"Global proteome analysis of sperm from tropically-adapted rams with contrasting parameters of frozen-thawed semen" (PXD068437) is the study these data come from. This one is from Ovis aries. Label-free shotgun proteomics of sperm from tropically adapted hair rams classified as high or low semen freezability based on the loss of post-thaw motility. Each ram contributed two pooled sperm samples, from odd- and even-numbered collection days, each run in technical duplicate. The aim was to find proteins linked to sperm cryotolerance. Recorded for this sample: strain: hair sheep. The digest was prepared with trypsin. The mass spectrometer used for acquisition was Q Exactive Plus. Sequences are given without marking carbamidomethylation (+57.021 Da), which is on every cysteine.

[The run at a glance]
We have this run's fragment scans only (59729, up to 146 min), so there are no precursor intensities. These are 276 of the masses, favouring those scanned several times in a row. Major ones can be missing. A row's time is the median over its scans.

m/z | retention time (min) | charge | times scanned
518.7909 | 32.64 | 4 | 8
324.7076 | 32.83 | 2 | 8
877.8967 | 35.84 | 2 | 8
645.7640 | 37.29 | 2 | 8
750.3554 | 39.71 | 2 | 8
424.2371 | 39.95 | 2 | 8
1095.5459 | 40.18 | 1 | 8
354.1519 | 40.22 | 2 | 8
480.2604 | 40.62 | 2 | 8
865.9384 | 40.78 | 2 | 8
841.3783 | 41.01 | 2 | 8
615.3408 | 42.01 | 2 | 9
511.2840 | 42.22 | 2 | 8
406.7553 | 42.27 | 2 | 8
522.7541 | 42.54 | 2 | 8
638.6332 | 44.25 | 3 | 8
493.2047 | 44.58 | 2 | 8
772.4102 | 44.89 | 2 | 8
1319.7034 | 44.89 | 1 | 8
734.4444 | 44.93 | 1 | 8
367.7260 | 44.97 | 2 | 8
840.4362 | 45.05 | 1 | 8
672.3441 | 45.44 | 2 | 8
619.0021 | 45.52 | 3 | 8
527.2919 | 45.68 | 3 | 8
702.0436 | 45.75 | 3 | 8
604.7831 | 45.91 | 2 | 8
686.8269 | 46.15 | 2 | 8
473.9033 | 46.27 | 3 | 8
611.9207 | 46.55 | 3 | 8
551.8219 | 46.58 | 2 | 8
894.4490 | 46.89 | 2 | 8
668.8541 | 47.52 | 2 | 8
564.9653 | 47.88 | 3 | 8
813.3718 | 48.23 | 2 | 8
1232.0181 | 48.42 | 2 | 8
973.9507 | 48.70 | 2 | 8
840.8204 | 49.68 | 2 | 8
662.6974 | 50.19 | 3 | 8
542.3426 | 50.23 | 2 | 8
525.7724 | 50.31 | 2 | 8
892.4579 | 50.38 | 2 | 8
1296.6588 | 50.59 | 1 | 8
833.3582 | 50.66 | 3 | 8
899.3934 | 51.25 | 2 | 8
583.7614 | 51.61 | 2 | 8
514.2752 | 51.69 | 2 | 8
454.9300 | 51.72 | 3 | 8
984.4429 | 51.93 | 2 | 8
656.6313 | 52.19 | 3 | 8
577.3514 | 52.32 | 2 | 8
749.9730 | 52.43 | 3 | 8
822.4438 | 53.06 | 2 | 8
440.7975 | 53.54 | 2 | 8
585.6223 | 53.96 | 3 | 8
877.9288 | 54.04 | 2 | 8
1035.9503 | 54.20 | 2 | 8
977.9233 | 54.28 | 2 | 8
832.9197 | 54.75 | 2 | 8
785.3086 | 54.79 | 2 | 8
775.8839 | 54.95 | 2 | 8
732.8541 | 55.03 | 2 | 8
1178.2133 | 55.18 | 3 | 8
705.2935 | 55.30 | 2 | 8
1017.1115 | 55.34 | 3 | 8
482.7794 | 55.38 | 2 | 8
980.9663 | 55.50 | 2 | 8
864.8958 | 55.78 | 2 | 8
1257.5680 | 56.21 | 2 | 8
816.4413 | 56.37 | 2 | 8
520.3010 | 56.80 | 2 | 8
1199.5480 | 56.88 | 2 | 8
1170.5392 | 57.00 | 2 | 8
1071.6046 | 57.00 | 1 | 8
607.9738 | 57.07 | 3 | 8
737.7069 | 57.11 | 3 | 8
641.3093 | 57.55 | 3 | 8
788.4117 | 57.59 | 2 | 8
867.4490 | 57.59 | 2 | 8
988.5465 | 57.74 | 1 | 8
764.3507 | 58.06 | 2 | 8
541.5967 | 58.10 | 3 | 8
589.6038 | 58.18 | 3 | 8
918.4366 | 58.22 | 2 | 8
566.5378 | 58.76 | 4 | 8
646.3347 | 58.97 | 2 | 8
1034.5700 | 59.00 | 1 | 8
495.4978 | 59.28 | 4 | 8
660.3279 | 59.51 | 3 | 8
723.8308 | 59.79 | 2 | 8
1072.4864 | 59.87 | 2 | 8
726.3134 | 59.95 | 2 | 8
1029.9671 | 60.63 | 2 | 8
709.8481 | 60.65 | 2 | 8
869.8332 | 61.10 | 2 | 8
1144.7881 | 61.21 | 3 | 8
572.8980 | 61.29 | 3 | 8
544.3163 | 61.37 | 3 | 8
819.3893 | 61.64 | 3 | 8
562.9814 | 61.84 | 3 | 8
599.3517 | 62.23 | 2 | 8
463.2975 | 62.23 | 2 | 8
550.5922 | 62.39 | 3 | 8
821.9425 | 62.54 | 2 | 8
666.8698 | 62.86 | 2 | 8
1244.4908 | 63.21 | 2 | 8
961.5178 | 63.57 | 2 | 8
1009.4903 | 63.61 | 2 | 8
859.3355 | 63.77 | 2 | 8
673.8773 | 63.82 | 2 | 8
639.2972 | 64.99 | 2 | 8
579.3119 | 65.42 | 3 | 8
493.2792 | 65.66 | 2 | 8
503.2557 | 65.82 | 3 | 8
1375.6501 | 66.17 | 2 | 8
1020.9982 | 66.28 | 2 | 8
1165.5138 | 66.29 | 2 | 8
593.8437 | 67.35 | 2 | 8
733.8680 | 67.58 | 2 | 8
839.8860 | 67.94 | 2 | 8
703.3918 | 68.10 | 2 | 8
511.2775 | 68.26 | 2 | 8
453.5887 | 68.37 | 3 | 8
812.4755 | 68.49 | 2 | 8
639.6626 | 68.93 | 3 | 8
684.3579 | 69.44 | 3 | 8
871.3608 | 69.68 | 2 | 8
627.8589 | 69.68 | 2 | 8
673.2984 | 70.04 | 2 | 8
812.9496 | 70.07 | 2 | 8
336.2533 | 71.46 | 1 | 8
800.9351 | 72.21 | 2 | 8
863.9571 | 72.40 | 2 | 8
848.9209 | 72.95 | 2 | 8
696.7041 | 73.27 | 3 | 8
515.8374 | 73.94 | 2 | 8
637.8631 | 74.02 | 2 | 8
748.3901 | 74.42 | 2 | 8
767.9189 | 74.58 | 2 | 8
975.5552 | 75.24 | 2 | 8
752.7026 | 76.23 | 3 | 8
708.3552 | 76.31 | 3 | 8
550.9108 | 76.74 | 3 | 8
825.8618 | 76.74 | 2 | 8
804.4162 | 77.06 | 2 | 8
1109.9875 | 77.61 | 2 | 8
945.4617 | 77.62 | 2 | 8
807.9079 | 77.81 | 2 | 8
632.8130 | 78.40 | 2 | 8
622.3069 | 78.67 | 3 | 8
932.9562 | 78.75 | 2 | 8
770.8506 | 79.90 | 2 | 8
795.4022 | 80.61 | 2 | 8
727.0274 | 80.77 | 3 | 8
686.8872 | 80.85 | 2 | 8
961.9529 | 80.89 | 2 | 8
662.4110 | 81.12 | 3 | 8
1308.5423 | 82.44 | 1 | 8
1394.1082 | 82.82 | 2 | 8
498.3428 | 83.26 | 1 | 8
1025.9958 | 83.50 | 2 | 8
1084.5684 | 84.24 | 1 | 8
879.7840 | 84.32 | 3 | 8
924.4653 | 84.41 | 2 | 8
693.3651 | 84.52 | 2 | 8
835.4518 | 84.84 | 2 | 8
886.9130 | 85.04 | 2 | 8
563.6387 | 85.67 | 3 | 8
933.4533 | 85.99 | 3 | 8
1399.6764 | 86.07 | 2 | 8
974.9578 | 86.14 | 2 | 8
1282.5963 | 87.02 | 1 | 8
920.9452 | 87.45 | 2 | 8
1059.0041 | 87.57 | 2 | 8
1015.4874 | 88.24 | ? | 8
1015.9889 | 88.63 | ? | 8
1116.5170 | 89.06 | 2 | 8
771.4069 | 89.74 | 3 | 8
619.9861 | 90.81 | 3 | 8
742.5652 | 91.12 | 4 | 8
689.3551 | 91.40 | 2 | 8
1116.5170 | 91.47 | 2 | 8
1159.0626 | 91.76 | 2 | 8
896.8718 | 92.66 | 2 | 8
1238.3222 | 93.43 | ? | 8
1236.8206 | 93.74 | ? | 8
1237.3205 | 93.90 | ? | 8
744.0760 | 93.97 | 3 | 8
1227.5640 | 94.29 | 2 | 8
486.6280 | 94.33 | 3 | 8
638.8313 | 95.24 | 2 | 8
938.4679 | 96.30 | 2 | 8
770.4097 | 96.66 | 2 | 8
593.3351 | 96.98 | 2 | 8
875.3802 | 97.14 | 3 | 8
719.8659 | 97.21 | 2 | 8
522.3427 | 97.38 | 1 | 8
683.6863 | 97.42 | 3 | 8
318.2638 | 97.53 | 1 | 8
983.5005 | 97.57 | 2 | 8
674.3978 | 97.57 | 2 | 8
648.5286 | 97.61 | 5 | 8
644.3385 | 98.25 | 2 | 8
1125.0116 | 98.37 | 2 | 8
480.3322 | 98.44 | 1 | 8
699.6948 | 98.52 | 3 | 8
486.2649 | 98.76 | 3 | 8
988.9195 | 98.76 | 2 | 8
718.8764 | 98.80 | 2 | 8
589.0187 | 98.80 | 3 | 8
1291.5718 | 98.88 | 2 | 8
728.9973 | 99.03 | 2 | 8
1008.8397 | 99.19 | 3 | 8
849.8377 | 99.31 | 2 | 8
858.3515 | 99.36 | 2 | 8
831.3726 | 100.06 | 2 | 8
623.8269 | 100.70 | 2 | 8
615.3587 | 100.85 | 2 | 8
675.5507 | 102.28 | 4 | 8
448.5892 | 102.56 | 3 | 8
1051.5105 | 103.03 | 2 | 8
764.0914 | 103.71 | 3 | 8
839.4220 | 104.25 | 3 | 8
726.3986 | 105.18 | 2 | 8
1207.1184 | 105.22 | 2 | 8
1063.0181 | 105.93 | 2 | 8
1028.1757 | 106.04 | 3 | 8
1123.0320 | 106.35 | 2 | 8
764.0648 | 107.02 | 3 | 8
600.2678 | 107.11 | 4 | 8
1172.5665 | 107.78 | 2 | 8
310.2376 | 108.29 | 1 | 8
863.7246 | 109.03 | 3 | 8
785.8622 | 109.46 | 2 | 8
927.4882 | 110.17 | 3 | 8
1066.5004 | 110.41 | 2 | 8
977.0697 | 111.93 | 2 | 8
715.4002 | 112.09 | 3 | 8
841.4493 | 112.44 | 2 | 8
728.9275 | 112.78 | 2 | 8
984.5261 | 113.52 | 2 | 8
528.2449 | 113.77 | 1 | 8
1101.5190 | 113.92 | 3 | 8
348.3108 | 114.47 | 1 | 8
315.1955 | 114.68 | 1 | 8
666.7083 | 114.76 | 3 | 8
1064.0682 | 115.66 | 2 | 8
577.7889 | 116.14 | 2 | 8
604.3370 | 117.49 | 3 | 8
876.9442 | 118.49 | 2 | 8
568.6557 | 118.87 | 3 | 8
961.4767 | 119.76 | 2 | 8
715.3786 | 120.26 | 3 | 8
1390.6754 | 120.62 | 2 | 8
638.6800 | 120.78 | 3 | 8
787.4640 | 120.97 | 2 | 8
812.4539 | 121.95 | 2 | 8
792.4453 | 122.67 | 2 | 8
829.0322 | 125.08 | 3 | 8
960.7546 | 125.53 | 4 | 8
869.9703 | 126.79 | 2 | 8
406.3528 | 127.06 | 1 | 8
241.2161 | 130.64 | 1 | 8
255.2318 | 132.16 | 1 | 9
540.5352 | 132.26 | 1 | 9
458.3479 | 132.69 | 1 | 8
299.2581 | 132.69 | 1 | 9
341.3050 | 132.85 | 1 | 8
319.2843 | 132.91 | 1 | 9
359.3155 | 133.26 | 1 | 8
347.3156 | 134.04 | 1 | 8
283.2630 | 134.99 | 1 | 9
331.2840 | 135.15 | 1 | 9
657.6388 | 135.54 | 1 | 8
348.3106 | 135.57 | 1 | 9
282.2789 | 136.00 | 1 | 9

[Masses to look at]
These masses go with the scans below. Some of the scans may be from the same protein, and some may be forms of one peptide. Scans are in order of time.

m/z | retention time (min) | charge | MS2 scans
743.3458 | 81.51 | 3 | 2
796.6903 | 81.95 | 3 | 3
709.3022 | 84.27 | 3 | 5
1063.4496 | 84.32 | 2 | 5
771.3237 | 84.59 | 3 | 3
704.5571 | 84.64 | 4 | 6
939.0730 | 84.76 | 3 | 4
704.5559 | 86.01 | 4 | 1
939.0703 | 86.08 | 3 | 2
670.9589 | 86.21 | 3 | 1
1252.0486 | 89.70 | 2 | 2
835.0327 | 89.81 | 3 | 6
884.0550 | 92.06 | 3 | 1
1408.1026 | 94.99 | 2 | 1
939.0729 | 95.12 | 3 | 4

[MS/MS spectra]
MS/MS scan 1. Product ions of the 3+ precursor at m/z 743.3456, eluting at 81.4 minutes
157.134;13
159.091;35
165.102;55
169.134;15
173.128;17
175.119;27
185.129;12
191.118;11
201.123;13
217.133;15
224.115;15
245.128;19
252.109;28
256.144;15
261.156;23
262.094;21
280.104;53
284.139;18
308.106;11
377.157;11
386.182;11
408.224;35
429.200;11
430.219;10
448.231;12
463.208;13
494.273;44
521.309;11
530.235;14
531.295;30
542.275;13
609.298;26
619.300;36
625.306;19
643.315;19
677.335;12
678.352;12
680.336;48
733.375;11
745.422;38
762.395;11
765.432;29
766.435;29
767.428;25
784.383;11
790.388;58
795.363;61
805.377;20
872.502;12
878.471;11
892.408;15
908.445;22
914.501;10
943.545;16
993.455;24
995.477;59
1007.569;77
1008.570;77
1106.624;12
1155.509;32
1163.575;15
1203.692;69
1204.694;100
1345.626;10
Best match: TFHGSIFPWCSLDADYVGR
Confidence: 0.99
Alternative assignments: none close
Marked peaks: immonium W (159.091), y1 (175.119), b3 (386.182), y4 (494.273), b5 (530.235), y5 (609.298), b6-H2O (625.306), b6 (643.315), y6 (680.336), a7 (762.395), b7 (790.388), y7 (795.363), y8 (908.445), y9 (995.477), y10 (1155.509)

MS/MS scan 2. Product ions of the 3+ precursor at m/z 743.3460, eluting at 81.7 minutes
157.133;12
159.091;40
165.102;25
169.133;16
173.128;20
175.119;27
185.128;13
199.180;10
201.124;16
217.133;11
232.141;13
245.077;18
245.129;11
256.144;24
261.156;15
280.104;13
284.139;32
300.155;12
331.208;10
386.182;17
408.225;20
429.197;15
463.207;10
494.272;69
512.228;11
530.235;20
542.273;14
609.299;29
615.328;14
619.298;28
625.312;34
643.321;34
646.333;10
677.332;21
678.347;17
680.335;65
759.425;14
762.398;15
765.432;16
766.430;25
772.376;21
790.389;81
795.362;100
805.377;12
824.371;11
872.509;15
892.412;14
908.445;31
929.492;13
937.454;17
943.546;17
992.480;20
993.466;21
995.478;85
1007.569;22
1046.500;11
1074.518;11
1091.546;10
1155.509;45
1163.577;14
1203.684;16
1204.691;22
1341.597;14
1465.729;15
Same precursor as scan 1 and at about the same time. The peaks in common include that scan's y1, y4, y5, y6, y7, y8, y9 and y10.
Best match: TFHGSIFPWCSLDADYVGR
Confidence: 0.99
Alternative assignments: none close
Marked peaks: immonium W (159.091), int SI-CO (173.128), y1 (175.119), int SI (201.124), int FP-CO (217.133), y2 (232.141), int FP (245.129), int PW-CO (256.144), int PW (284.139), int LDA (300.155), y3 (331.208), b3 (386.182), y4 (494.272), b5-H2O (512.228), b5 (530.235), y5 (609.299), a6 (615.328), b6-H2O (625.312), b6 (643.321), y6 (680.335), a7 (762.398), b7-H2O (772.376), b7 (790.389), y7 (795.362), y8 (908.445), y9 (995.478), y10 (1155.509), y11 (1341.597)

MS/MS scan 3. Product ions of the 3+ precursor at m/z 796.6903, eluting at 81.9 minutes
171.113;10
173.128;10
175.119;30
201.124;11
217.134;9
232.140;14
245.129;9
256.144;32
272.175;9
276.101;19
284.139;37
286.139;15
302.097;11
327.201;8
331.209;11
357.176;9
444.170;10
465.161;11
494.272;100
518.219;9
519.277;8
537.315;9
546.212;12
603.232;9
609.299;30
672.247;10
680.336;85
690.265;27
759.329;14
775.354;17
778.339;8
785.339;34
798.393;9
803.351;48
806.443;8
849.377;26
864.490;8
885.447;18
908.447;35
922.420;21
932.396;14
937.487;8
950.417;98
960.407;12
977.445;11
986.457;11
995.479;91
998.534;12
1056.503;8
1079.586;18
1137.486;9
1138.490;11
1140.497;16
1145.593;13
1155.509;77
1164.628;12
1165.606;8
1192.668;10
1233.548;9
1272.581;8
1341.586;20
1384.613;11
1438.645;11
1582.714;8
Relative to scan 2, the neutral mass is about 160.03 Da heavier. Recurring here: that scan's y3, y4, y5, y6, y8, y9, y10 and y11. Shifted by that mass: scan 2's b3 to 546.212 (b4 here), b5 to 690.265 (b6 here), b6 to 803.351 (b7 here), b7 to 950.417 (b8 here).
Best match: CTFHGSIFPWCSLDADYVGR
Confidence: 0.99
Alternative assignments: none close
Marked peaks: int SI-CO (173.128), y1 (175.119), int SI (201.124), int FP-CO (217.134), y2 (232.140), int FP (245.129), int PW-CO (256.144), int PW (284.139), int DAD (302.097), y3 (331.209), int PWC (444.170), int DADY (465.161), y4 (494.272), a4 (518.219), b4 (546.212), b5 (603.232), y5 (609.299), y6 (680.336), b6 (690.265), a7 (775.354), y7-NH3 (778.339), b7-H2O (785.339), b7 (803.351), y8 (908.447), a8 (922.420), b8 (950.417), y9 (995.479), y10-NH3 (1138.490), y10 (1155.509), b10 (1233.548), y11 (1341.586), y12 (1438.645)

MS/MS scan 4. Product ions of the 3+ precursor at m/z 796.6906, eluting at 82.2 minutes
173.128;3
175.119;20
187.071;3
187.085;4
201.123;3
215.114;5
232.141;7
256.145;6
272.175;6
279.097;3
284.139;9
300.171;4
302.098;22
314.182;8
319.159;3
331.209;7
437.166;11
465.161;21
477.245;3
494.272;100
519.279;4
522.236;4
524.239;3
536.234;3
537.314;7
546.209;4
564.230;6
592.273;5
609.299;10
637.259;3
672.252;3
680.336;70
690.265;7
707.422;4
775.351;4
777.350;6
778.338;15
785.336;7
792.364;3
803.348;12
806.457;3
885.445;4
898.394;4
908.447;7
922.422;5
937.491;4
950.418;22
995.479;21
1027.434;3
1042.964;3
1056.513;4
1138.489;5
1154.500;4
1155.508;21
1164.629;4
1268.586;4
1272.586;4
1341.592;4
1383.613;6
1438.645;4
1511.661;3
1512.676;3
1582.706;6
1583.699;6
Same precursor as scan 3 and at about the same time. Recurring here: that scan's y4, y5, y6, y8, y9, y10, y11 and y12.
Best match: CTFHGSIFPWCSLDADYVGR
Confidence: 0.99
Alternative assignments: none close
Marked peaks: int SI-CO (173.128), y1 (175.119), int DA (187.071), int SI (201.123), y2-NH3 (215.114), y2 (232.141), int PW-CO (256.145), int DY (279.097), int PW (284.139), int DAD (302.098), y3-NH3 (314.182), y3 (331.209), int DADY (465.161), y4-NH3 (477.245), y4 (494.272), b9^2 (524.239), b4 (546.209), y5-NH3 (592.273), y5 (609.299), b6-H2O (672.252), y6 (680.336), b6 (690.265), a7 (775.351), y7-H2O (777.350), y7-NH3 (778.338), b7-H2O (785.336), b7 (803.348), y8 (908.447), a8 (922.422), b8 (950.418), y9 (995.479), y10-NH3 (1138.489), y10 (1155.508), y11 (1341.592), y12 (1438.645)

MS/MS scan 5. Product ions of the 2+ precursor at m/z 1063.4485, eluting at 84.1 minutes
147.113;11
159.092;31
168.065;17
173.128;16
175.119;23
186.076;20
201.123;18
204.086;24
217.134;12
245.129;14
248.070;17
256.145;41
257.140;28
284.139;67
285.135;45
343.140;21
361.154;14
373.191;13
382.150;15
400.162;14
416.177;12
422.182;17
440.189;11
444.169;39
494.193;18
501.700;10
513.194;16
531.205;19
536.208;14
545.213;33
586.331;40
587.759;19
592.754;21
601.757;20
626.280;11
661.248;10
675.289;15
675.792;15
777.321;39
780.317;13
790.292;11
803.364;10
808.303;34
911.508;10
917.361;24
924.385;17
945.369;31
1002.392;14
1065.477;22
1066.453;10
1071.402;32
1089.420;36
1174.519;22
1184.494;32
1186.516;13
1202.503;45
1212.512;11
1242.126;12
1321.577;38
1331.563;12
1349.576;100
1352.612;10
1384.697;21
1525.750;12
Best match: HFDCTFHGSIFPWCSLD
Confidence: 0.99
Alternative assignments: none close
Marked peaks: immonium W (159.092), int SI-CO (173.128), int SI (201.123), int FP-CO (217.134), int FP (245.129), int CS (248.070), int PW-CO (256.145), a2 (257.140), int PW (284.139), b2 (285.135), int CSL (361.154), b3-H2O (382.150), b3 (400.162), int PWC (444.169), y4 (494.193), b8^2 (501.700), int PWCS (531.205), b9-H2O^2 (536.208), b9^2 (545.213), b10-H2O^2 (592.754), b10^2 (601.757), b5 (661.248), b11^2 (675.289), b11^2 M+1 (675.792), y6 (777.321), a6 (780.317), b6-H2O (790.292), b6 (808.303), y7 (924.385), b7 (945.369), b8 (1002.392), b9-H2O (1071.402), b9 (1089.420), a10 (1174.519), b10-H2O (1184.494), b10 (1202.503), a11 (1321.577), b11-H2O (1331.563), b11 (1349.576)

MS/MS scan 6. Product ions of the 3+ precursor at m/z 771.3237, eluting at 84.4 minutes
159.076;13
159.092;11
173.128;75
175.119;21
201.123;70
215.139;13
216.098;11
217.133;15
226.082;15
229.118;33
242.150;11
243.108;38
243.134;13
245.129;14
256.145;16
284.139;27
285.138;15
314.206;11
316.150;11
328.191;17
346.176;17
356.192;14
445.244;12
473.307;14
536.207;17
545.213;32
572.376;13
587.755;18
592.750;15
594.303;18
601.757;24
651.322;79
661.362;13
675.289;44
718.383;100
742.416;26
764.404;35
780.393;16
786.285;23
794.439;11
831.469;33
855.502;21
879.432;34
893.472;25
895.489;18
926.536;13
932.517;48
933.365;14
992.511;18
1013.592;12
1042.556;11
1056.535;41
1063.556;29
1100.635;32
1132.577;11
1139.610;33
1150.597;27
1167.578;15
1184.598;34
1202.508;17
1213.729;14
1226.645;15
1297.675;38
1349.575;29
Best match: HFDCTFHGSIFPWCSLDAD
Confidence: 0.30
Alternative assignments: none close
Marked peaks: immonium W (159.092), b2 (285.138), b9-H2O^2 (536.207), b9^2 (545.213), b10-H2O^2 (592.750), b10^2 (601.757), b11^2 (675.289), b10 (1202.508), b11 (1349.575)

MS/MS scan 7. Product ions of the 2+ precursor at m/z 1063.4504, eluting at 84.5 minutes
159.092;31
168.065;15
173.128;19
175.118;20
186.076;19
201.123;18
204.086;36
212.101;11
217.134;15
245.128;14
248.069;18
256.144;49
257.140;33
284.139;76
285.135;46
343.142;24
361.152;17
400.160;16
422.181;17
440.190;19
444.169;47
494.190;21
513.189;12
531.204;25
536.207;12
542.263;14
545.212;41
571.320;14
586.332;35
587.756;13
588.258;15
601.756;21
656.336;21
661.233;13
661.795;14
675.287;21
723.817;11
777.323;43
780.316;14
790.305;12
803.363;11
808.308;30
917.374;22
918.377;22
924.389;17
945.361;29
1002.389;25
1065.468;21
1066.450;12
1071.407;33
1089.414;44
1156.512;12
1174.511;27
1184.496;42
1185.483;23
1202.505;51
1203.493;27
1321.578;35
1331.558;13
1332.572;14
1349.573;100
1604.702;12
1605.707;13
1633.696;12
The same precursor as scan 5 and at about the same time. Recurring here: scan 5's b9^2, b10, b10^2, b11, b11^2, y4, y6 and y7.
Best match: HFDCTFHGSIFPWCSLD
Confidence: 0.99
Alternative assignments: none close
Marked peaks: immonium W (159.092), int SI-CO (173.128), int SI (201.123), int FP-CO (217.134), int FP (245.128), int CS (248.069), int PW-CO (256.144), a2 (257.140), int PW (284.139), b2 (285.135), int CSL-H2O (343.142), int CSL (361.152), b3 (400.160), int PWC (444.169), y4 (494.190), int PWCS (531.204), b9-H2O^2 (536.207), b9^2 (545.212), b10^2 (601.756), b5 (661.233), b11^2 (675.287), b12^2 (723.817), y6 (777.323), a6 (780.316), b6-H2O (790.305), b6 (808.308), a7 (917.374), a7 M+1 (918.377), y7 (924.389), b7 (945.361), b8 (1002.389), b9-H2O (1071.407), b9 (1089.414), a10 (1174.511), b10-H2O (1184.496), b10 (1202.505), a11 (1321.578), b11-H2O (1331.558), b11-H2O M+1 (1332.572), b11 (1349.573)

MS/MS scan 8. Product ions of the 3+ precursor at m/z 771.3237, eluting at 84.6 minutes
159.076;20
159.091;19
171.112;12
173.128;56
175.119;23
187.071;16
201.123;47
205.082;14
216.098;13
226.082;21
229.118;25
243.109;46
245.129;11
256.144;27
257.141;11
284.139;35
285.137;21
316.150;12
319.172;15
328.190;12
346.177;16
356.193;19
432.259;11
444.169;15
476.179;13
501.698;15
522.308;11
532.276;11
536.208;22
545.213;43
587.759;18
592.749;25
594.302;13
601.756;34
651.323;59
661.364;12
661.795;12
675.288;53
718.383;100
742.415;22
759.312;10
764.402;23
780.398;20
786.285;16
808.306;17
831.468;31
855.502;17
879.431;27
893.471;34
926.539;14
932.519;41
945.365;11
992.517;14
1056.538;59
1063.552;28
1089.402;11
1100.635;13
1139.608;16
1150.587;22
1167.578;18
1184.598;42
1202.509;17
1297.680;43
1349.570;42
Compared with scan 7, this peptide measures about 186.06 Da heavier. The peaks in common include that scan's b2, b6, b7, b9^2, b10, b10^2, b11 and b11^2.
Best match: HFDCTFHGSIFPWCSLDAD
Confidence: 0.90
Alternative assignments: none close
Marked peaks: immonium W (159.091), y2-H2O (187.071), y2 (205.082), a2 (257.141), b2 (285.137), int SLD (316.150), int PWC (444.169), int CSLD (476.179), b8^2 (501.698), b9-H2O^2 (536.208), b9^2 (545.213), b10-H2O^2 (592.749), b10^2 (601.756), b11^2 (675.288), int PWCSLD (759.312), b6 (808.306), b7 (945.365), b10 (1202.509), b11 (1349.570)

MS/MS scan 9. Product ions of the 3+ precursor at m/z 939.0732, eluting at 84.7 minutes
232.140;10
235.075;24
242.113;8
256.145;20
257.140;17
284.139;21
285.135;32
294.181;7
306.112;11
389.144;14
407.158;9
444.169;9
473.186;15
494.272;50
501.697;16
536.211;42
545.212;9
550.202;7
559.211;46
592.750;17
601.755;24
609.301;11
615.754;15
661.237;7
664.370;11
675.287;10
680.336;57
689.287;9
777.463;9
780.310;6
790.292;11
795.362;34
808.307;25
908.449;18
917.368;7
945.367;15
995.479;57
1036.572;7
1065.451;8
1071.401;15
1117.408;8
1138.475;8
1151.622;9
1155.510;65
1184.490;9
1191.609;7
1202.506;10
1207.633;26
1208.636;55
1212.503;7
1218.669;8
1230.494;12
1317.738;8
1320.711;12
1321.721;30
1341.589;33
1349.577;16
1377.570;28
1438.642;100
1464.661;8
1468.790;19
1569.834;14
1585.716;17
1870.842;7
Compared with scan 4, this peptide measures about 427.15 Da heavier. Shared peaks include scan 4's y4, y5, y6, y8, y9, y10, y11 and y12. Shifted by that mass: scan 4's b6 to 1117.408 (b9 here), b7 to 1230.494 (b10 here), b8 to 1377.570 (b11 here).
Best match: HFDCTFHGS[+27.9949]IFPWCSLDADYVGR
Confidence: 0.90
Alternative assignments: none close
Marked peaks: y2 (232.140), int PW-CO (256.145), a2 (257.140), int PW (284.139), b2 (285.135), int PWC (444.169), b7^2 (473.186), y4 (494.272), b8^2 (501.697), b9-H2O^2 (550.202), b9^2 (559.211), y5 (609.301), b10^2 (615.754), b5 (661.237), y6 (680.336), b11^2 (689.287), a6 (780.310), b6-H2O (790.292), y7 (795.362), b6 (808.307), y8 (908.449), a7 (917.368), b7 (945.367), y9 (995.479), b9 (1117.408), y10-NH3 (1138.475), y10 (1155.510), a10 (1202.506), b10 (1230.494), y11 (1341.589), a11 (1349.577), b11 (1377.570), y12 (1438.642), y13 (1585.716), y16 (1870.842)

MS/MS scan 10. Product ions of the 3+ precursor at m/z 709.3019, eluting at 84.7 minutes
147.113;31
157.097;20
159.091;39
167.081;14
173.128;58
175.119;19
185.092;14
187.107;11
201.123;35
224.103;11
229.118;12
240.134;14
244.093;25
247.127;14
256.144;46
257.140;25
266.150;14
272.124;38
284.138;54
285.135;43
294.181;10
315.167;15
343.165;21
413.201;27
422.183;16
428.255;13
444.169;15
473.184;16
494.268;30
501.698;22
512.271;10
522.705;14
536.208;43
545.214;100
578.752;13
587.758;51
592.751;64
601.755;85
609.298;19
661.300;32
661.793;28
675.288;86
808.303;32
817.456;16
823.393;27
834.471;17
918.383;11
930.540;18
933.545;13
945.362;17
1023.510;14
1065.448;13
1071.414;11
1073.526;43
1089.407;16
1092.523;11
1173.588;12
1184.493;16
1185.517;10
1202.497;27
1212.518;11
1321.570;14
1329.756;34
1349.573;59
The same neutral mass as scan 5, at another charge. Recurring here: that scan's b7, b8^2, b9, b9^2, b10, b10^2, b11 and b11^2.
Best match: HFDCTFHGSIFPWCSLD
Confidence: 0.99
Alternative assignments: none close
Marked peaks: immonium W (159.091), int SI-CO (173.128), int SI (201.123), y2-H2O (229.118), y2 (247.127), int PW-CO (256.144), a2 (257.140), int PW (284.138), b2 (285.135), int PWC (444.169), b7^2 (473.184), b8^2 (501.698), b9-H2O^2 (536.208), b9^2 (545.214), b10-H2O^2 (592.751), b10^2 (601.755), b11^2 (675.288), b6 (808.303), b7 (945.362), b9-H2O (1071.414), b9 (1089.407), b10-H2O (1184.493), b10 (1202.497), a11 (1321.570), b11 (1349.573)

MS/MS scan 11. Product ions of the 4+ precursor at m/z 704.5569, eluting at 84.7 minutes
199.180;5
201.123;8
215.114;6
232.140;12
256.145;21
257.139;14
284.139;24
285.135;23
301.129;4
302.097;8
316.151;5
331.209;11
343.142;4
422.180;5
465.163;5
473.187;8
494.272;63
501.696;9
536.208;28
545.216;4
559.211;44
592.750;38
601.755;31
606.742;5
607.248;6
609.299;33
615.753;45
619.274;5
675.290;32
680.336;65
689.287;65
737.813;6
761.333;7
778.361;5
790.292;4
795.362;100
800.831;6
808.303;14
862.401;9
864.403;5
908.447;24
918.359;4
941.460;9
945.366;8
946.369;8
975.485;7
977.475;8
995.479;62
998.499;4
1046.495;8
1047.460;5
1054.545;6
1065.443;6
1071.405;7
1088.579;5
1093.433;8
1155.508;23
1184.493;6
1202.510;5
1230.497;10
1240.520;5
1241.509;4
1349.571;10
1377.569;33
Same neutral mass as scan 9, in a different charge state and at about the same time. Recurring here: scan 9's y2, y4, y5, y6, y7, y8, y9 and y10.
Best match: HFDCTFHGS[+27.9949]IFPWCSLDADYVGR
Confidence: 0.80
Alternative assignments: none close
Marked peaks: int SL (201.123), y2-NH3 (215.114), y2 (232.140), int PW-CO (256.145), a2 (257.139), int PW (284.139), b2 (285.135), int DAD (302.097), int SLD (316.151), y3 (331.209), int DADY (465.163), b7^2 (473.187), y4 (494.272), b8^2 (501.696), b9^2 (559.211), b10-H2O^2 (606.742), b10-H2O^2 M+1 (607.248), y5 (609.299), b10^2 (615.753), y6 (680.336), b11^2 (689.287), b12^2 (737.813), b6-H2O (790.292), y7 (795.362), b6 (808.303), y8 (908.447), b7 (945.366), b7 M+1 (946.369), y9-H2O (977.475), y9 (995.479), y10 (1155.508), a10 (1202.510), b10 (1230.497), a11 (1349.571), b11 (1377.569)

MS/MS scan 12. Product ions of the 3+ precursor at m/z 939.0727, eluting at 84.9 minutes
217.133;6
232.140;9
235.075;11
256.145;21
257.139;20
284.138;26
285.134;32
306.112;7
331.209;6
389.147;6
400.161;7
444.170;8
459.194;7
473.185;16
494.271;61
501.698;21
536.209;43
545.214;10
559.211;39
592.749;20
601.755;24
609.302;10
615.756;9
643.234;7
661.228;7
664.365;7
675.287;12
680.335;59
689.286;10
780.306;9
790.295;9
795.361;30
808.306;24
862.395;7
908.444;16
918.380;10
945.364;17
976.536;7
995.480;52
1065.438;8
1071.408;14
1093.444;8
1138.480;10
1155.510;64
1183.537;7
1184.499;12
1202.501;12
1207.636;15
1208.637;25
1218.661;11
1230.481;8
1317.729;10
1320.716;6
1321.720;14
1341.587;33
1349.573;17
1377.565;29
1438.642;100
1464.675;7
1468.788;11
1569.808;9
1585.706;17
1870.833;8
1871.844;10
Best match: HFDCTFHGS[+27.9949]IFPWCSLDADYVGR
Confidence: 0.40
Alternative assignments: none close
Marked peaks: y2 (232.140), int PW-CO (256.145), a2 (257.139), int PW (284.138), b2 (285.134), y3 (331.209), b3 (400.161), int PWC (444.170), b7^2 (473.185), y4 (494.271), b8^2 (501.698), b9^2 (559.211), y5 (609.302), b10^2 (615.756), b5-H2O (643.234), y6 (680.335), b11^2 (689.286), a6 (780.306), b6-H2O (790.295), y7 (795.361), b6 (808.306), y8 (908.444), b7 (945.364), y9 (995.480), y10-NH3 (1138.480), y10 (1155.510), y11 (1341.587), a11 (1349.573), b11 (1377.565), y12 (1438.642), y13 (1585.706), y16 (1870.833), y16 M+1 (1871.844)

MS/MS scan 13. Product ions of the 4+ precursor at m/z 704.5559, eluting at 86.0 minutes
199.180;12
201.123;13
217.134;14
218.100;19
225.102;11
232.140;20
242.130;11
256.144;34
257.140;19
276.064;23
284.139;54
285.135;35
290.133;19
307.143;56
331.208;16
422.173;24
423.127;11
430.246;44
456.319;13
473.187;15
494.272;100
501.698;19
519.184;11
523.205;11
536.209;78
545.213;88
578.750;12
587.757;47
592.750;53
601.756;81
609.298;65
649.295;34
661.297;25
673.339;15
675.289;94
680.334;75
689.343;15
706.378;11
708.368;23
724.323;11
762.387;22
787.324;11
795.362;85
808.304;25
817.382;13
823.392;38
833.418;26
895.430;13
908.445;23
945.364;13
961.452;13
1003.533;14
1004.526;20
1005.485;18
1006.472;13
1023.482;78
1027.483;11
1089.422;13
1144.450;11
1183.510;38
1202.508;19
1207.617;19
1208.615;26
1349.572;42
Same neutral mass as scan 9, at another charge. A modification may sit on another residue here, which would move the fragments between the two sites. Recurring here: that scan's b7^2, b8^2, y2, y4, y5, y6, y7 and y8.
Best match: HFDCTFHGSIFPWCS[+27.9949]LDADYVGR
Confidence: 0.90
Alternative assignments: none close
Marked peaks: int SI (201.123), y2 (232.140), int PW-CO (256.144), a2 (257.140), int DC (276.064), int PW (284.139), b2 (285.135), y3 (331.208), b7^2 (473.187), y4 (494.272), b8^2 (501.698), b9-H2O^2 (536.209), b9^2 (545.213), b10-H2O^2 (592.750), b10^2 (601.756), y5 (609.298), b11^2 (675.289), y6 (680.334), y7 (795.362), b6 (808.304), y8 (908.445), b7 (945.364), y9 (1023.482), b9 (1089.422), y10 (1183.510), b10 (1202.508), b11 (1349.572)

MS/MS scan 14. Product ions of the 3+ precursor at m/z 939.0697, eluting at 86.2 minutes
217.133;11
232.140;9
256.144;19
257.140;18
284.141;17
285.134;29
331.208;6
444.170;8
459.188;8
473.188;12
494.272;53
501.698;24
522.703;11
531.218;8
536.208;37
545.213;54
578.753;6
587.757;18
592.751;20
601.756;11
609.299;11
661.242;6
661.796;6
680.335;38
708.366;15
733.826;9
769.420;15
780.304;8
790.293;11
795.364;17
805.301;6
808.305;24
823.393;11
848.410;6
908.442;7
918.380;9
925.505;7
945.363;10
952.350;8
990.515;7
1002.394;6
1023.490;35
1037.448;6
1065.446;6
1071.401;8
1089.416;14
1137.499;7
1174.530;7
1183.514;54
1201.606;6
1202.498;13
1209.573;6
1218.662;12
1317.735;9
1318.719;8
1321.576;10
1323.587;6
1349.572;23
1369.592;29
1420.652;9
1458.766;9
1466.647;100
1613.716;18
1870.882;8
Same neutral mass as scan 13, at another charge and at about the same time. Recurring here: scan 13's y3, y4, y5, y6, y7, y8, y9 and y10.
Best match: HFDCTFHGSIFPWCS[+27.9949]LDADYVGR
Confidence: 0.90
Alternative assignments: none close
Marked peaks: y2 (232.140), int PW-CO (256.144), a2 (257.140), int PW (284.141), b2 (285.134), y3 (331.208), int PWC (444.170), b7^2 (473.188), y4 (494.272), b8^2 (501.698), b9-H2O^2 (536.208), b9^2 (545.213), b10-H2O^2 (592.751), b10^2 (601.756), y5 (609.299), b5 (661.242), y6 (680.335), y12^2 (733.826), b6-H2O (790.293), y7 (795.364), b6 (808.305), y8 (908.442), b7 (945.363), b8 (1002.394), y9 (1023.490), b9-H2O (1071.401), b9 (1089.416), y10 (1183.514), b10 (1202.498), a11 (1321.576), b11 (1349.572), y11 (1369.592), y12 (1466.647), y13 (1613.716)

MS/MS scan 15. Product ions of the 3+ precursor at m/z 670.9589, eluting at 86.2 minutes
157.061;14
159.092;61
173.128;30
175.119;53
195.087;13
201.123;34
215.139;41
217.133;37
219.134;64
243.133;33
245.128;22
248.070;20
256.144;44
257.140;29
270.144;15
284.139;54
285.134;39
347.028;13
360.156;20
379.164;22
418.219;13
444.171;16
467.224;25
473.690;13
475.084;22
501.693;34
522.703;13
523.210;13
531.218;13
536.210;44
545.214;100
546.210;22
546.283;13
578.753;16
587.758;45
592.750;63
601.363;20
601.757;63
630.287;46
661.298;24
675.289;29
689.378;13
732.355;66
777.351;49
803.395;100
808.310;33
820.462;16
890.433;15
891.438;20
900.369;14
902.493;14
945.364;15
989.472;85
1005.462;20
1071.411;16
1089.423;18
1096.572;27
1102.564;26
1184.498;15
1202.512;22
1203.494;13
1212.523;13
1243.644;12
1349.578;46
Against scan 5, this peptide measures about 115.03 Da lighter. Recurring here: scan 5's b7, b8^2, b9, b9^2, b10, b10^2, b11 and b11^2. Shifted by that mass: that scan's y4 to 379.164 (y3 here).
Best match: HFDCTFHGSIFPWCSL
Confidence: 0.99
Alternative assignments: none close
Marked peaks: immonium W (159.092), y2-H2O (201.123), y2 (219.134), a2 (257.140), b2 (285.134), y3 (379.164), int PWC (444.171), b8^2 (501.693), b9-H2O^2 (536.210), b9^2 (545.214), int CTFH (546.210), b10-H2O^2 (592.750), b10^2 (601.757), b11^2 (675.289), b6 (808.310), b7 (945.364), b9-H2O (1071.411), b9 (1089.423), b10-H2O (1184.498), b10 (1202.512), b11 (1349.578)

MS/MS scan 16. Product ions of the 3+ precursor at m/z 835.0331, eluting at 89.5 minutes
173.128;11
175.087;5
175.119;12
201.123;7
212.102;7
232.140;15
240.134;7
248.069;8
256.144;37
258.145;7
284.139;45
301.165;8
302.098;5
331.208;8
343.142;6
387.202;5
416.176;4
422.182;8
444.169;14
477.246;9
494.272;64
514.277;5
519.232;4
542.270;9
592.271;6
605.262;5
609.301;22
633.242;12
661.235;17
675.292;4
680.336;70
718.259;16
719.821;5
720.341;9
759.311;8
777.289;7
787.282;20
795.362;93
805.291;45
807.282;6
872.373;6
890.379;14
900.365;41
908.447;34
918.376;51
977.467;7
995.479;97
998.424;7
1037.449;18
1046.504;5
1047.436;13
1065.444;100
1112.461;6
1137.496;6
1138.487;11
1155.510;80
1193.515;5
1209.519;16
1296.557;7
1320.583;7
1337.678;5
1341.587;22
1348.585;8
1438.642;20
Relative to scan 4, this peptide measures about 115.03 Da heavier. Recurring here: scan 4's y4, y5, y6, y8, y9, y10, y11 and y12. Moved by the same mass: scan 4's b4 to 661.235 (b5 here), b6 to 805.291 (b7 here), b7 to 918.376 (b8 here), b8 to 1065.444 (b9 here).
Best match: DCTFHGSIFPWCSLDADYVGR
Confidence: 0.99
Alternative assignments: none close
Marked peaks: int SI-CO (173.128), y1 (175.119), int SI (201.123), y2 (232.140), int GSI-H2O (240.134), a2 (248.069), int PW-CO (256.144), int GSI (258.145), int PW (284.139), int DAD (302.098), y3 (331.208), int PWC (444.169), y4-NH3 (477.246), y4 (494.272), y5-NH3 (592.271), y5 (609.301), a5 (633.242), b5 (661.235), y6 (680.336), b6 (718.259), y12^2 (719.821), int PWCSLD (759.311), b7-H2O (787.282), y7 (795.362), b7 (805.291), a8 (890.379), b8-H2O (900.365), y8 (908.447), b8 (918.376), y9-H2O (977.467), y9 (995.479), a9 (1037.449), b9-H2O (1047.436), b9 (1065.444), y10-H2O (1137.496), y10-NH3 (1138.487), y10 (1155.510), a11 (1320.583), y11 (1341.587), b11 (1348.585), y12 (1438.642)

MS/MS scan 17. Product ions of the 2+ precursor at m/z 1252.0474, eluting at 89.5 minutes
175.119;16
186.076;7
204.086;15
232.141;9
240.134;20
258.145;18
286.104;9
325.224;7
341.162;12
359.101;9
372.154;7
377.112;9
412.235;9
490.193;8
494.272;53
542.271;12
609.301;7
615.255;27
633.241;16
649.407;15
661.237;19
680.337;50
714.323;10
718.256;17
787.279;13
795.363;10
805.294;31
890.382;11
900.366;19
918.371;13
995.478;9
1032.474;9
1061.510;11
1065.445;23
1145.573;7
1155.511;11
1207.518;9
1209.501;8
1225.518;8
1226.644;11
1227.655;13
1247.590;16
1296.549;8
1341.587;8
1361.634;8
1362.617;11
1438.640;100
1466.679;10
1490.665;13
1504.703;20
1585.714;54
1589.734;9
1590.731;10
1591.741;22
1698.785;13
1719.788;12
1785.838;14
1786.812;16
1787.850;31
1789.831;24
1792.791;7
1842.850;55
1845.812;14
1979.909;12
Same neutral mass as scan 16, in a different charge state and at about the same time. The peaks in common include that scan's y4, y5, y6, y7, y9, y10, y11 and y12.
Best match: DCTFHGSIFPWCSLDADYVGR
Confidence: 0.99
Alternative assignments: none close
Marked peaks: y1 (175.119), y2 (232.141), int GSI-H2O (240.134), int GSI (258.145), b3-H2O (359.101), b3 (377.112), y4 (494.272), y5 (609.301), a5 (633.241), b5 (661.237), y6 (680.337), b6 (718.256), b7-H2O (787.279), y7 (795.363), b7 (805.294), a8 (890.382), b8-H2O (900.366), b8 (918.371), y9 (995.478), b9 (1065.445), y10 (1155.511), y11 (1341.587), y12 (1438.640), y13 (1585.714), y14 (1698.785), y15 (1785.838), y16 (1842.850), y17 (1979.909)

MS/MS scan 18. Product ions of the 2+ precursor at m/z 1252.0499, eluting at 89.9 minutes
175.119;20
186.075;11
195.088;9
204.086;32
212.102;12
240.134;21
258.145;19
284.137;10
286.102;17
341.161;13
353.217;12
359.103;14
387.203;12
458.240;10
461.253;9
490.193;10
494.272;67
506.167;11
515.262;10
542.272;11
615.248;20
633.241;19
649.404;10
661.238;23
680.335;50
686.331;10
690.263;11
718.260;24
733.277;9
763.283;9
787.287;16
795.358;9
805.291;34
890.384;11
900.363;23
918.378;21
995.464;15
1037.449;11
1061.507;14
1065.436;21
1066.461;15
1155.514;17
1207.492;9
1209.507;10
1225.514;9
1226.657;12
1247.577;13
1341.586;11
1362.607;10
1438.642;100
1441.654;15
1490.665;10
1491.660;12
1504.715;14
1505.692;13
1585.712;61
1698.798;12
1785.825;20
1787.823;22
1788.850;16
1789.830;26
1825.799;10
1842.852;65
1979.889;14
The same precursor as scan 17 and at about the same time. The peaks in common include that scan's y10, y11, y12, y13, y14, y15, y16 and y17.
Best match: DCTFHGSIFPWCSLDADYVGR
Confidence: 0.99
Alternative assignments: none close
Marked peaks: y1 (175.119), int HG (195.088), int GSI-H2O (240.134), int GSI (258.145), int PW (284.137), b3-H2O (359.103), y4 (494.272), b4-H2O (506.167), a5 (633.241), b5 (661.238), y6 (680.335), a6 (690.263), b6 (718.260), b7-H2O (787.287), y7 (795.358), b7 (805.291), a8 (890.384), b8-H2O (900.363), b8 (918.378), a9 (1037.449), b9 (1065.436), y10 (1155.514), y11 (1341.586), y12 (1438.642), y13 (1585.712), y14 (1698.798), y15 (1785.825), y16 (1842.852), y17 (1979.889)

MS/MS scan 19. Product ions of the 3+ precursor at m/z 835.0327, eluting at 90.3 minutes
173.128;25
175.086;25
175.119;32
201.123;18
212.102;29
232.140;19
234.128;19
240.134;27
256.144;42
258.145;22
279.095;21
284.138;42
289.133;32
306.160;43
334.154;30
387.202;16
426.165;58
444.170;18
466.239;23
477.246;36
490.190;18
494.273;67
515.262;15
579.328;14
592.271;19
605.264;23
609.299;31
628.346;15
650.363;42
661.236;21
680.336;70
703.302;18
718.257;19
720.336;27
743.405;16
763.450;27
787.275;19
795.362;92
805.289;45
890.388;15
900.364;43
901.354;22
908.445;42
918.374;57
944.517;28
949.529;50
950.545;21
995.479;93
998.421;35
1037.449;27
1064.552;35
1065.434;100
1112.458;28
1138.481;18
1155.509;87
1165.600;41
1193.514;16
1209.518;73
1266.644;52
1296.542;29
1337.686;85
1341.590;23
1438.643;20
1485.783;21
The same precursor as scan 16. Recurring here: scan 16's y5, y6, y7, y8, y9, y10, y11 and y12.
Best match: DCTFHGSIFPWCSLDADYVGR
Confidence: 0.99
Alternative assignments: none close
Marked peaks: int SI-CO (173.128), y1 (175.119), int SI (201.123), y2 (232.140), int GSI-H2O (240.134), int PW-CO (256.144), int GSI (258.145), int DY (279.095), int PW (284.138), int PWC (444.170), y4-NH3 (477.246), y4 (494.273), y5-NH3 (592.271), y5 (609.299), b5 (661.236), y6 (680.336), b6 (718.257), b7-H2O (787.275), y7 (795.362), b7 (805.289), b8-H2O (900.364), y8 (908.445), b8 (918.374), y9 (995.479), a9 (1037.449), b9 (1065.434), y10-NH3 (1138.481), y10 (1155.509), y11 (1341.590), y12 (1438.643)

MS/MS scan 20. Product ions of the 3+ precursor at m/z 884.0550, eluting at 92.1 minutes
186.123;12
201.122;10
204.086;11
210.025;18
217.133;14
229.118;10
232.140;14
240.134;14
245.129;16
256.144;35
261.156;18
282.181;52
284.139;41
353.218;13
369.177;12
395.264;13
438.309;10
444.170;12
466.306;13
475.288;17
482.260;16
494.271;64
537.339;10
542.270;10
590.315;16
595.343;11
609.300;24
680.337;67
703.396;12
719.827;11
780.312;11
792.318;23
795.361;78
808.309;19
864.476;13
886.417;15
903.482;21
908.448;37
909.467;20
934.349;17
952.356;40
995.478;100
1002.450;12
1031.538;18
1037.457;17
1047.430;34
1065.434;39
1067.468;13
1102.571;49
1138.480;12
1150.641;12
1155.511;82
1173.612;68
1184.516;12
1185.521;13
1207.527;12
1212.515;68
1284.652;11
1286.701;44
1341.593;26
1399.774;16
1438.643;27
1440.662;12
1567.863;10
Compared with scan 18, this peptide measures about 147.06 Da heavier. Recurring here: that scan's y4, y6, y7, y10, y11 and y12. Moved by the same mass: that scan's b5 to 808.309 (b6 here), b7 to 952.356 (b8 here), b8 to 1065.434 (b9 here), b9 to 1212.515 (b10 here).
Best match: FDCTFHGSIFPWCSLDADYVGR
Confidence: 0.99
Alternative assignments: none close
Marked peaks: int SI (201.122), int FP-CO (217.133), int LD (229.118), y2 (232.140), int FP (245.129), int PW-CO (256.144), int PW (284.139), int PWC (444.170), y4 (494.271), y5 (609.300), y6 (680.337), y12^2 (719.827), a6 (780.312), y7 (795.361), b6 (808.309), y8 (908.448), b8-H2O (934.349), b8 (952.356), y9 (995.478), a9 (1037.457), b9-H2O (1047.430), b9 (1065.434), y10-NH3 (1138.480), y10 (1155.511), a10 (1184.516), y20-H2O^2 (1185.521), b10 (1212.515), y11 (1341.593), y12 (1438.643)

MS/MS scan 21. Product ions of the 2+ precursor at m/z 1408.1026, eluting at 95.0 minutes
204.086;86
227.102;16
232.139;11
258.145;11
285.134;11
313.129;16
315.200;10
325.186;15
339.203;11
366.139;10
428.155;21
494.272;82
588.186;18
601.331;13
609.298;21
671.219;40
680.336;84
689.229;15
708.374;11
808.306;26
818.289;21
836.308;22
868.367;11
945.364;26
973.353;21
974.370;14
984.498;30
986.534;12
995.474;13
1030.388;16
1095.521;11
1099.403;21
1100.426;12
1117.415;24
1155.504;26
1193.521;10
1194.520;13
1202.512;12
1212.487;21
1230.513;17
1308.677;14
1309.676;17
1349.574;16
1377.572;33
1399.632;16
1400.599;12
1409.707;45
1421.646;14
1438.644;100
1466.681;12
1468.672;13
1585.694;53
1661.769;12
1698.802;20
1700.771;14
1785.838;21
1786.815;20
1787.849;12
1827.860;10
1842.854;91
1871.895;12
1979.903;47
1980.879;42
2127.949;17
The same neutral mass as scan 14, in a different charge state, but 9 min later. A modification may sit on another residue here, which would move the fragments between the two sites. Recurring here: that scan's y2, y4, y5 and y6.
Best match: [+27.9949]-HFDCTFHGSIFPWCSLDADYVGR
Confidence: 0.80
Alternative assignments: none close
Marked peaks: y2 (232.139), int GSI (258.145), a2 (285.134), b2 (313.129), b3 (428.155), y4 (494.272), b4 (588.186), y5 (609.298), b5-H2O (671.219), y6 (680.336), b5 (689.229), a6 (808.306), b6-H2O (818.289), b6 (836.308), b15-H2O^2 (945.364), b7 (973.353), y9 (995.474), b8 (1030.388), b9-H2O (1099.403), b9 (1117.415), y10 (1155.504), y20^2 (1194.520), b10-H2O (1212.487), b10 (1230.513), a11 (1349.574), b11 (1377.572), y12 (1438.644), y13 (1585.694), y14 (1698.802), y15 (1785.838), y16 (1842.854), y17 (1979.903)

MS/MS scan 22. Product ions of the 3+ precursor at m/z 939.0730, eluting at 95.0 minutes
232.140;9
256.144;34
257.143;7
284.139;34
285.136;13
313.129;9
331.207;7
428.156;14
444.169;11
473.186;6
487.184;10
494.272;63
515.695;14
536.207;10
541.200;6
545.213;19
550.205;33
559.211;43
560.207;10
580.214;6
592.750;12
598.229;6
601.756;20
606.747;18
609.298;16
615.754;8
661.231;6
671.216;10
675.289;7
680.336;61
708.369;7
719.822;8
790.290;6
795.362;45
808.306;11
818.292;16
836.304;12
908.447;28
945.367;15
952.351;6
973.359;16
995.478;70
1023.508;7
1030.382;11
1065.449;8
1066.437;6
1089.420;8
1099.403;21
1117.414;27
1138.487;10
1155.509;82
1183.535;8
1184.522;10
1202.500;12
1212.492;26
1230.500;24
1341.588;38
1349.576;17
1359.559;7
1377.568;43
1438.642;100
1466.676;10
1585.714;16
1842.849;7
Same precursor as scan 9, but 10 min later. A modification may sit on another residue here, which would move the fragments between the two sites. Recurring here: scan 9's y6, y7, y8, y9, y10, y11, y12 and y13.
Best match: [+27.9949]-HFDCTFHGSIFPWCSLDADYVGR
Confidence: 0.65
Alternative assignments: HFDCT[+27.9949]FHGSIFPWCSLDADYVGR (prob. 0.15)
These differ only in where the modification sits.
Marked peaks (top candidate): y2 (232.140), int PW-CO (256.144), int PW (284.139), a2 (285.136), b2 (313.129), y3 (331.207), b3 (428.156), int PWC (444.169), b7^2 (487.184), y4 (494.272), b8^2 (515.695), b9-H2O^2 (550.205), b9^2 (559.211), b10-H2O^2 (606.747), y5 (609.298), b10^2 (615.754), y6 (680.336), y12^2 (719.822), y7 (795.362), a6 (808.306), b6-H2O (818.292), b6 (836.304), y8 (908.447), a7 (945.367), b7 (973.359), y9 (995.478), b8 (1030.382), a9 (1089.420), b9-H2O (1099.403), b9 (1117.414), y10-NH3 (1138.487), y10 (1155.509), a10 (1202.500), b10-H2O (1212.492), b10 (1230.500), y11 (1341.588), a11 (1349.576), b11-H2O (1359.559), b11 (1377.568), y12 (1438.642), y13 (1585.714), y16 (1842.849)

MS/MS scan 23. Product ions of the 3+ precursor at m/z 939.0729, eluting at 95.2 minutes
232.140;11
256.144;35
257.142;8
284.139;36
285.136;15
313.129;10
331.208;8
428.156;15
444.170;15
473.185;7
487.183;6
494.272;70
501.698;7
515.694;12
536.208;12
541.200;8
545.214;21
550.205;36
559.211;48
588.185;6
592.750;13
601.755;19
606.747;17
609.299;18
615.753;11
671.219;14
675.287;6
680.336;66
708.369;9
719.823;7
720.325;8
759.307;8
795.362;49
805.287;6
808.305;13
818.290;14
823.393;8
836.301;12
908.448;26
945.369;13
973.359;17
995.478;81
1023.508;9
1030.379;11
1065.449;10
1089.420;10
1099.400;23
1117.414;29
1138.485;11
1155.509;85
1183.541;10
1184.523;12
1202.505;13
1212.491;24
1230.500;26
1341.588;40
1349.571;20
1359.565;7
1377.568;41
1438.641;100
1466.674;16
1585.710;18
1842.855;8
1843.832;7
The same precursor as scan 9, but 11 min later. A modification may sit on another residue here, which would move the fragments between the two sites. Recurring here: scan 9's y6, y7, y8, y9, y10, y11, y12 and y13.
Best match: [+27.9949]-HFDCTFHGSIFPWCSLDADYVGR
Confidence: 0.80
Alternative assignments: none close
Marked peaks: y2 (232.140), int PW-CO (256.144), int PW (284.139), a2 (285.136), b2 (313.129), y3 (331.208), b3 (428.156), int PWC (444.170), b7^2 (487.183), y4 (494.272), b8^2 (515.694), b9-H2O^2 (550.205), b9^2 (559.211), b4 (588.185), b10-H2O^2 (606.747), y5 (609.299), b10^2 (615.753), b5-H2O (671.219), y6 (680.336), y12^2 (719.823), y12^2 M+1 (720.325), int PWCSLD (759.307), y7 (795.362), a6 (808.305), b6-H2O (818.290), b6 (836.301), y8 (908.448), a7 (945.369), b7 (973.359), y9 (995.478), b8 (1030.379), a9 (1089.420), b9-H2O (1099.400), b9 (1117.414), y10-NH3 (1138.485), y10 (1155.509), a10 (1202.505), b10-H2O (1212.491), b10 (1230.500), y11 (1341.588), a11 (1349.571), b11-H2O (1359.565), b11 (1377.568), y12 (1438.641), y13 (1585.710), y16 (1842.855)

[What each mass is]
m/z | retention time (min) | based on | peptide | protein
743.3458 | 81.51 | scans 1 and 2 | TFHGSIFPWCSLDADYVGR | rsvp14
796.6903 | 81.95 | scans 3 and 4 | CTFHGSIFPWCSLDADYVGR | rsvp14
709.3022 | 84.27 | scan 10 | HFDCTFHGSIFPWCSLD | rsvp14
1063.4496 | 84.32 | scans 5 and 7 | HFDCTFHGSIFPWCSLD | rsvp14
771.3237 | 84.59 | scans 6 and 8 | HFDCTFHGSIFPWCSLDAD | rsvp14
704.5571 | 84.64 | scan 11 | HFDCTFHGS[+27.9949]IFPWCSLDADYVGR (uncertain) | rsvp14, if the peptide is right
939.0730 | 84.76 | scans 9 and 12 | HFDCTFHGS[+27.9949]IFPWCSLDADYVGR | rsvp14
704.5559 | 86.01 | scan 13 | HFDCTFHGSIFPWCS[+27.9949]LDADYVGR | rsvp14
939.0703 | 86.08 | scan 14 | HFDCTFHGSIFPWCS[+27.9949]LDADYVGR | rsvp14
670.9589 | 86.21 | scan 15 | HFDCTFHGSIFPWCSL | rsvp14
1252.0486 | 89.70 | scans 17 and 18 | DCTFHGSIFPWCSLDADYVGR | rsvp14
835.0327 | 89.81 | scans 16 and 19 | DCTFHGSIFPWCSLDADYVGR | rsvp14
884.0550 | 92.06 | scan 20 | FDCTFHGSIFPWCSLDADYVGR | rsvp14
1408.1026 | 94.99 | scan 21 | [+27.9949]-HFDCTFHGSIFPWCSLDADYVGR (uncertain) | rsvp14, if the peptide is right
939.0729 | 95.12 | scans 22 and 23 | [+27.9949]-HFDCTFHGSIFPWCSLDADYVGR (uncertain) | rsvp14, if the peptide is right

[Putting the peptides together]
- Scans 1, 2, 3, 4, 5, 7, 8, 9, 10, 13, 14, 15, 16, 17, 18, 19 and 20: 8 peptides of Binder of sperm 1 (rsvp14, B7VBV2). These scans cover residues 55-77 of its 129 residues. Scans 6, 11, 12, 21, 22 and 23 may belong here too.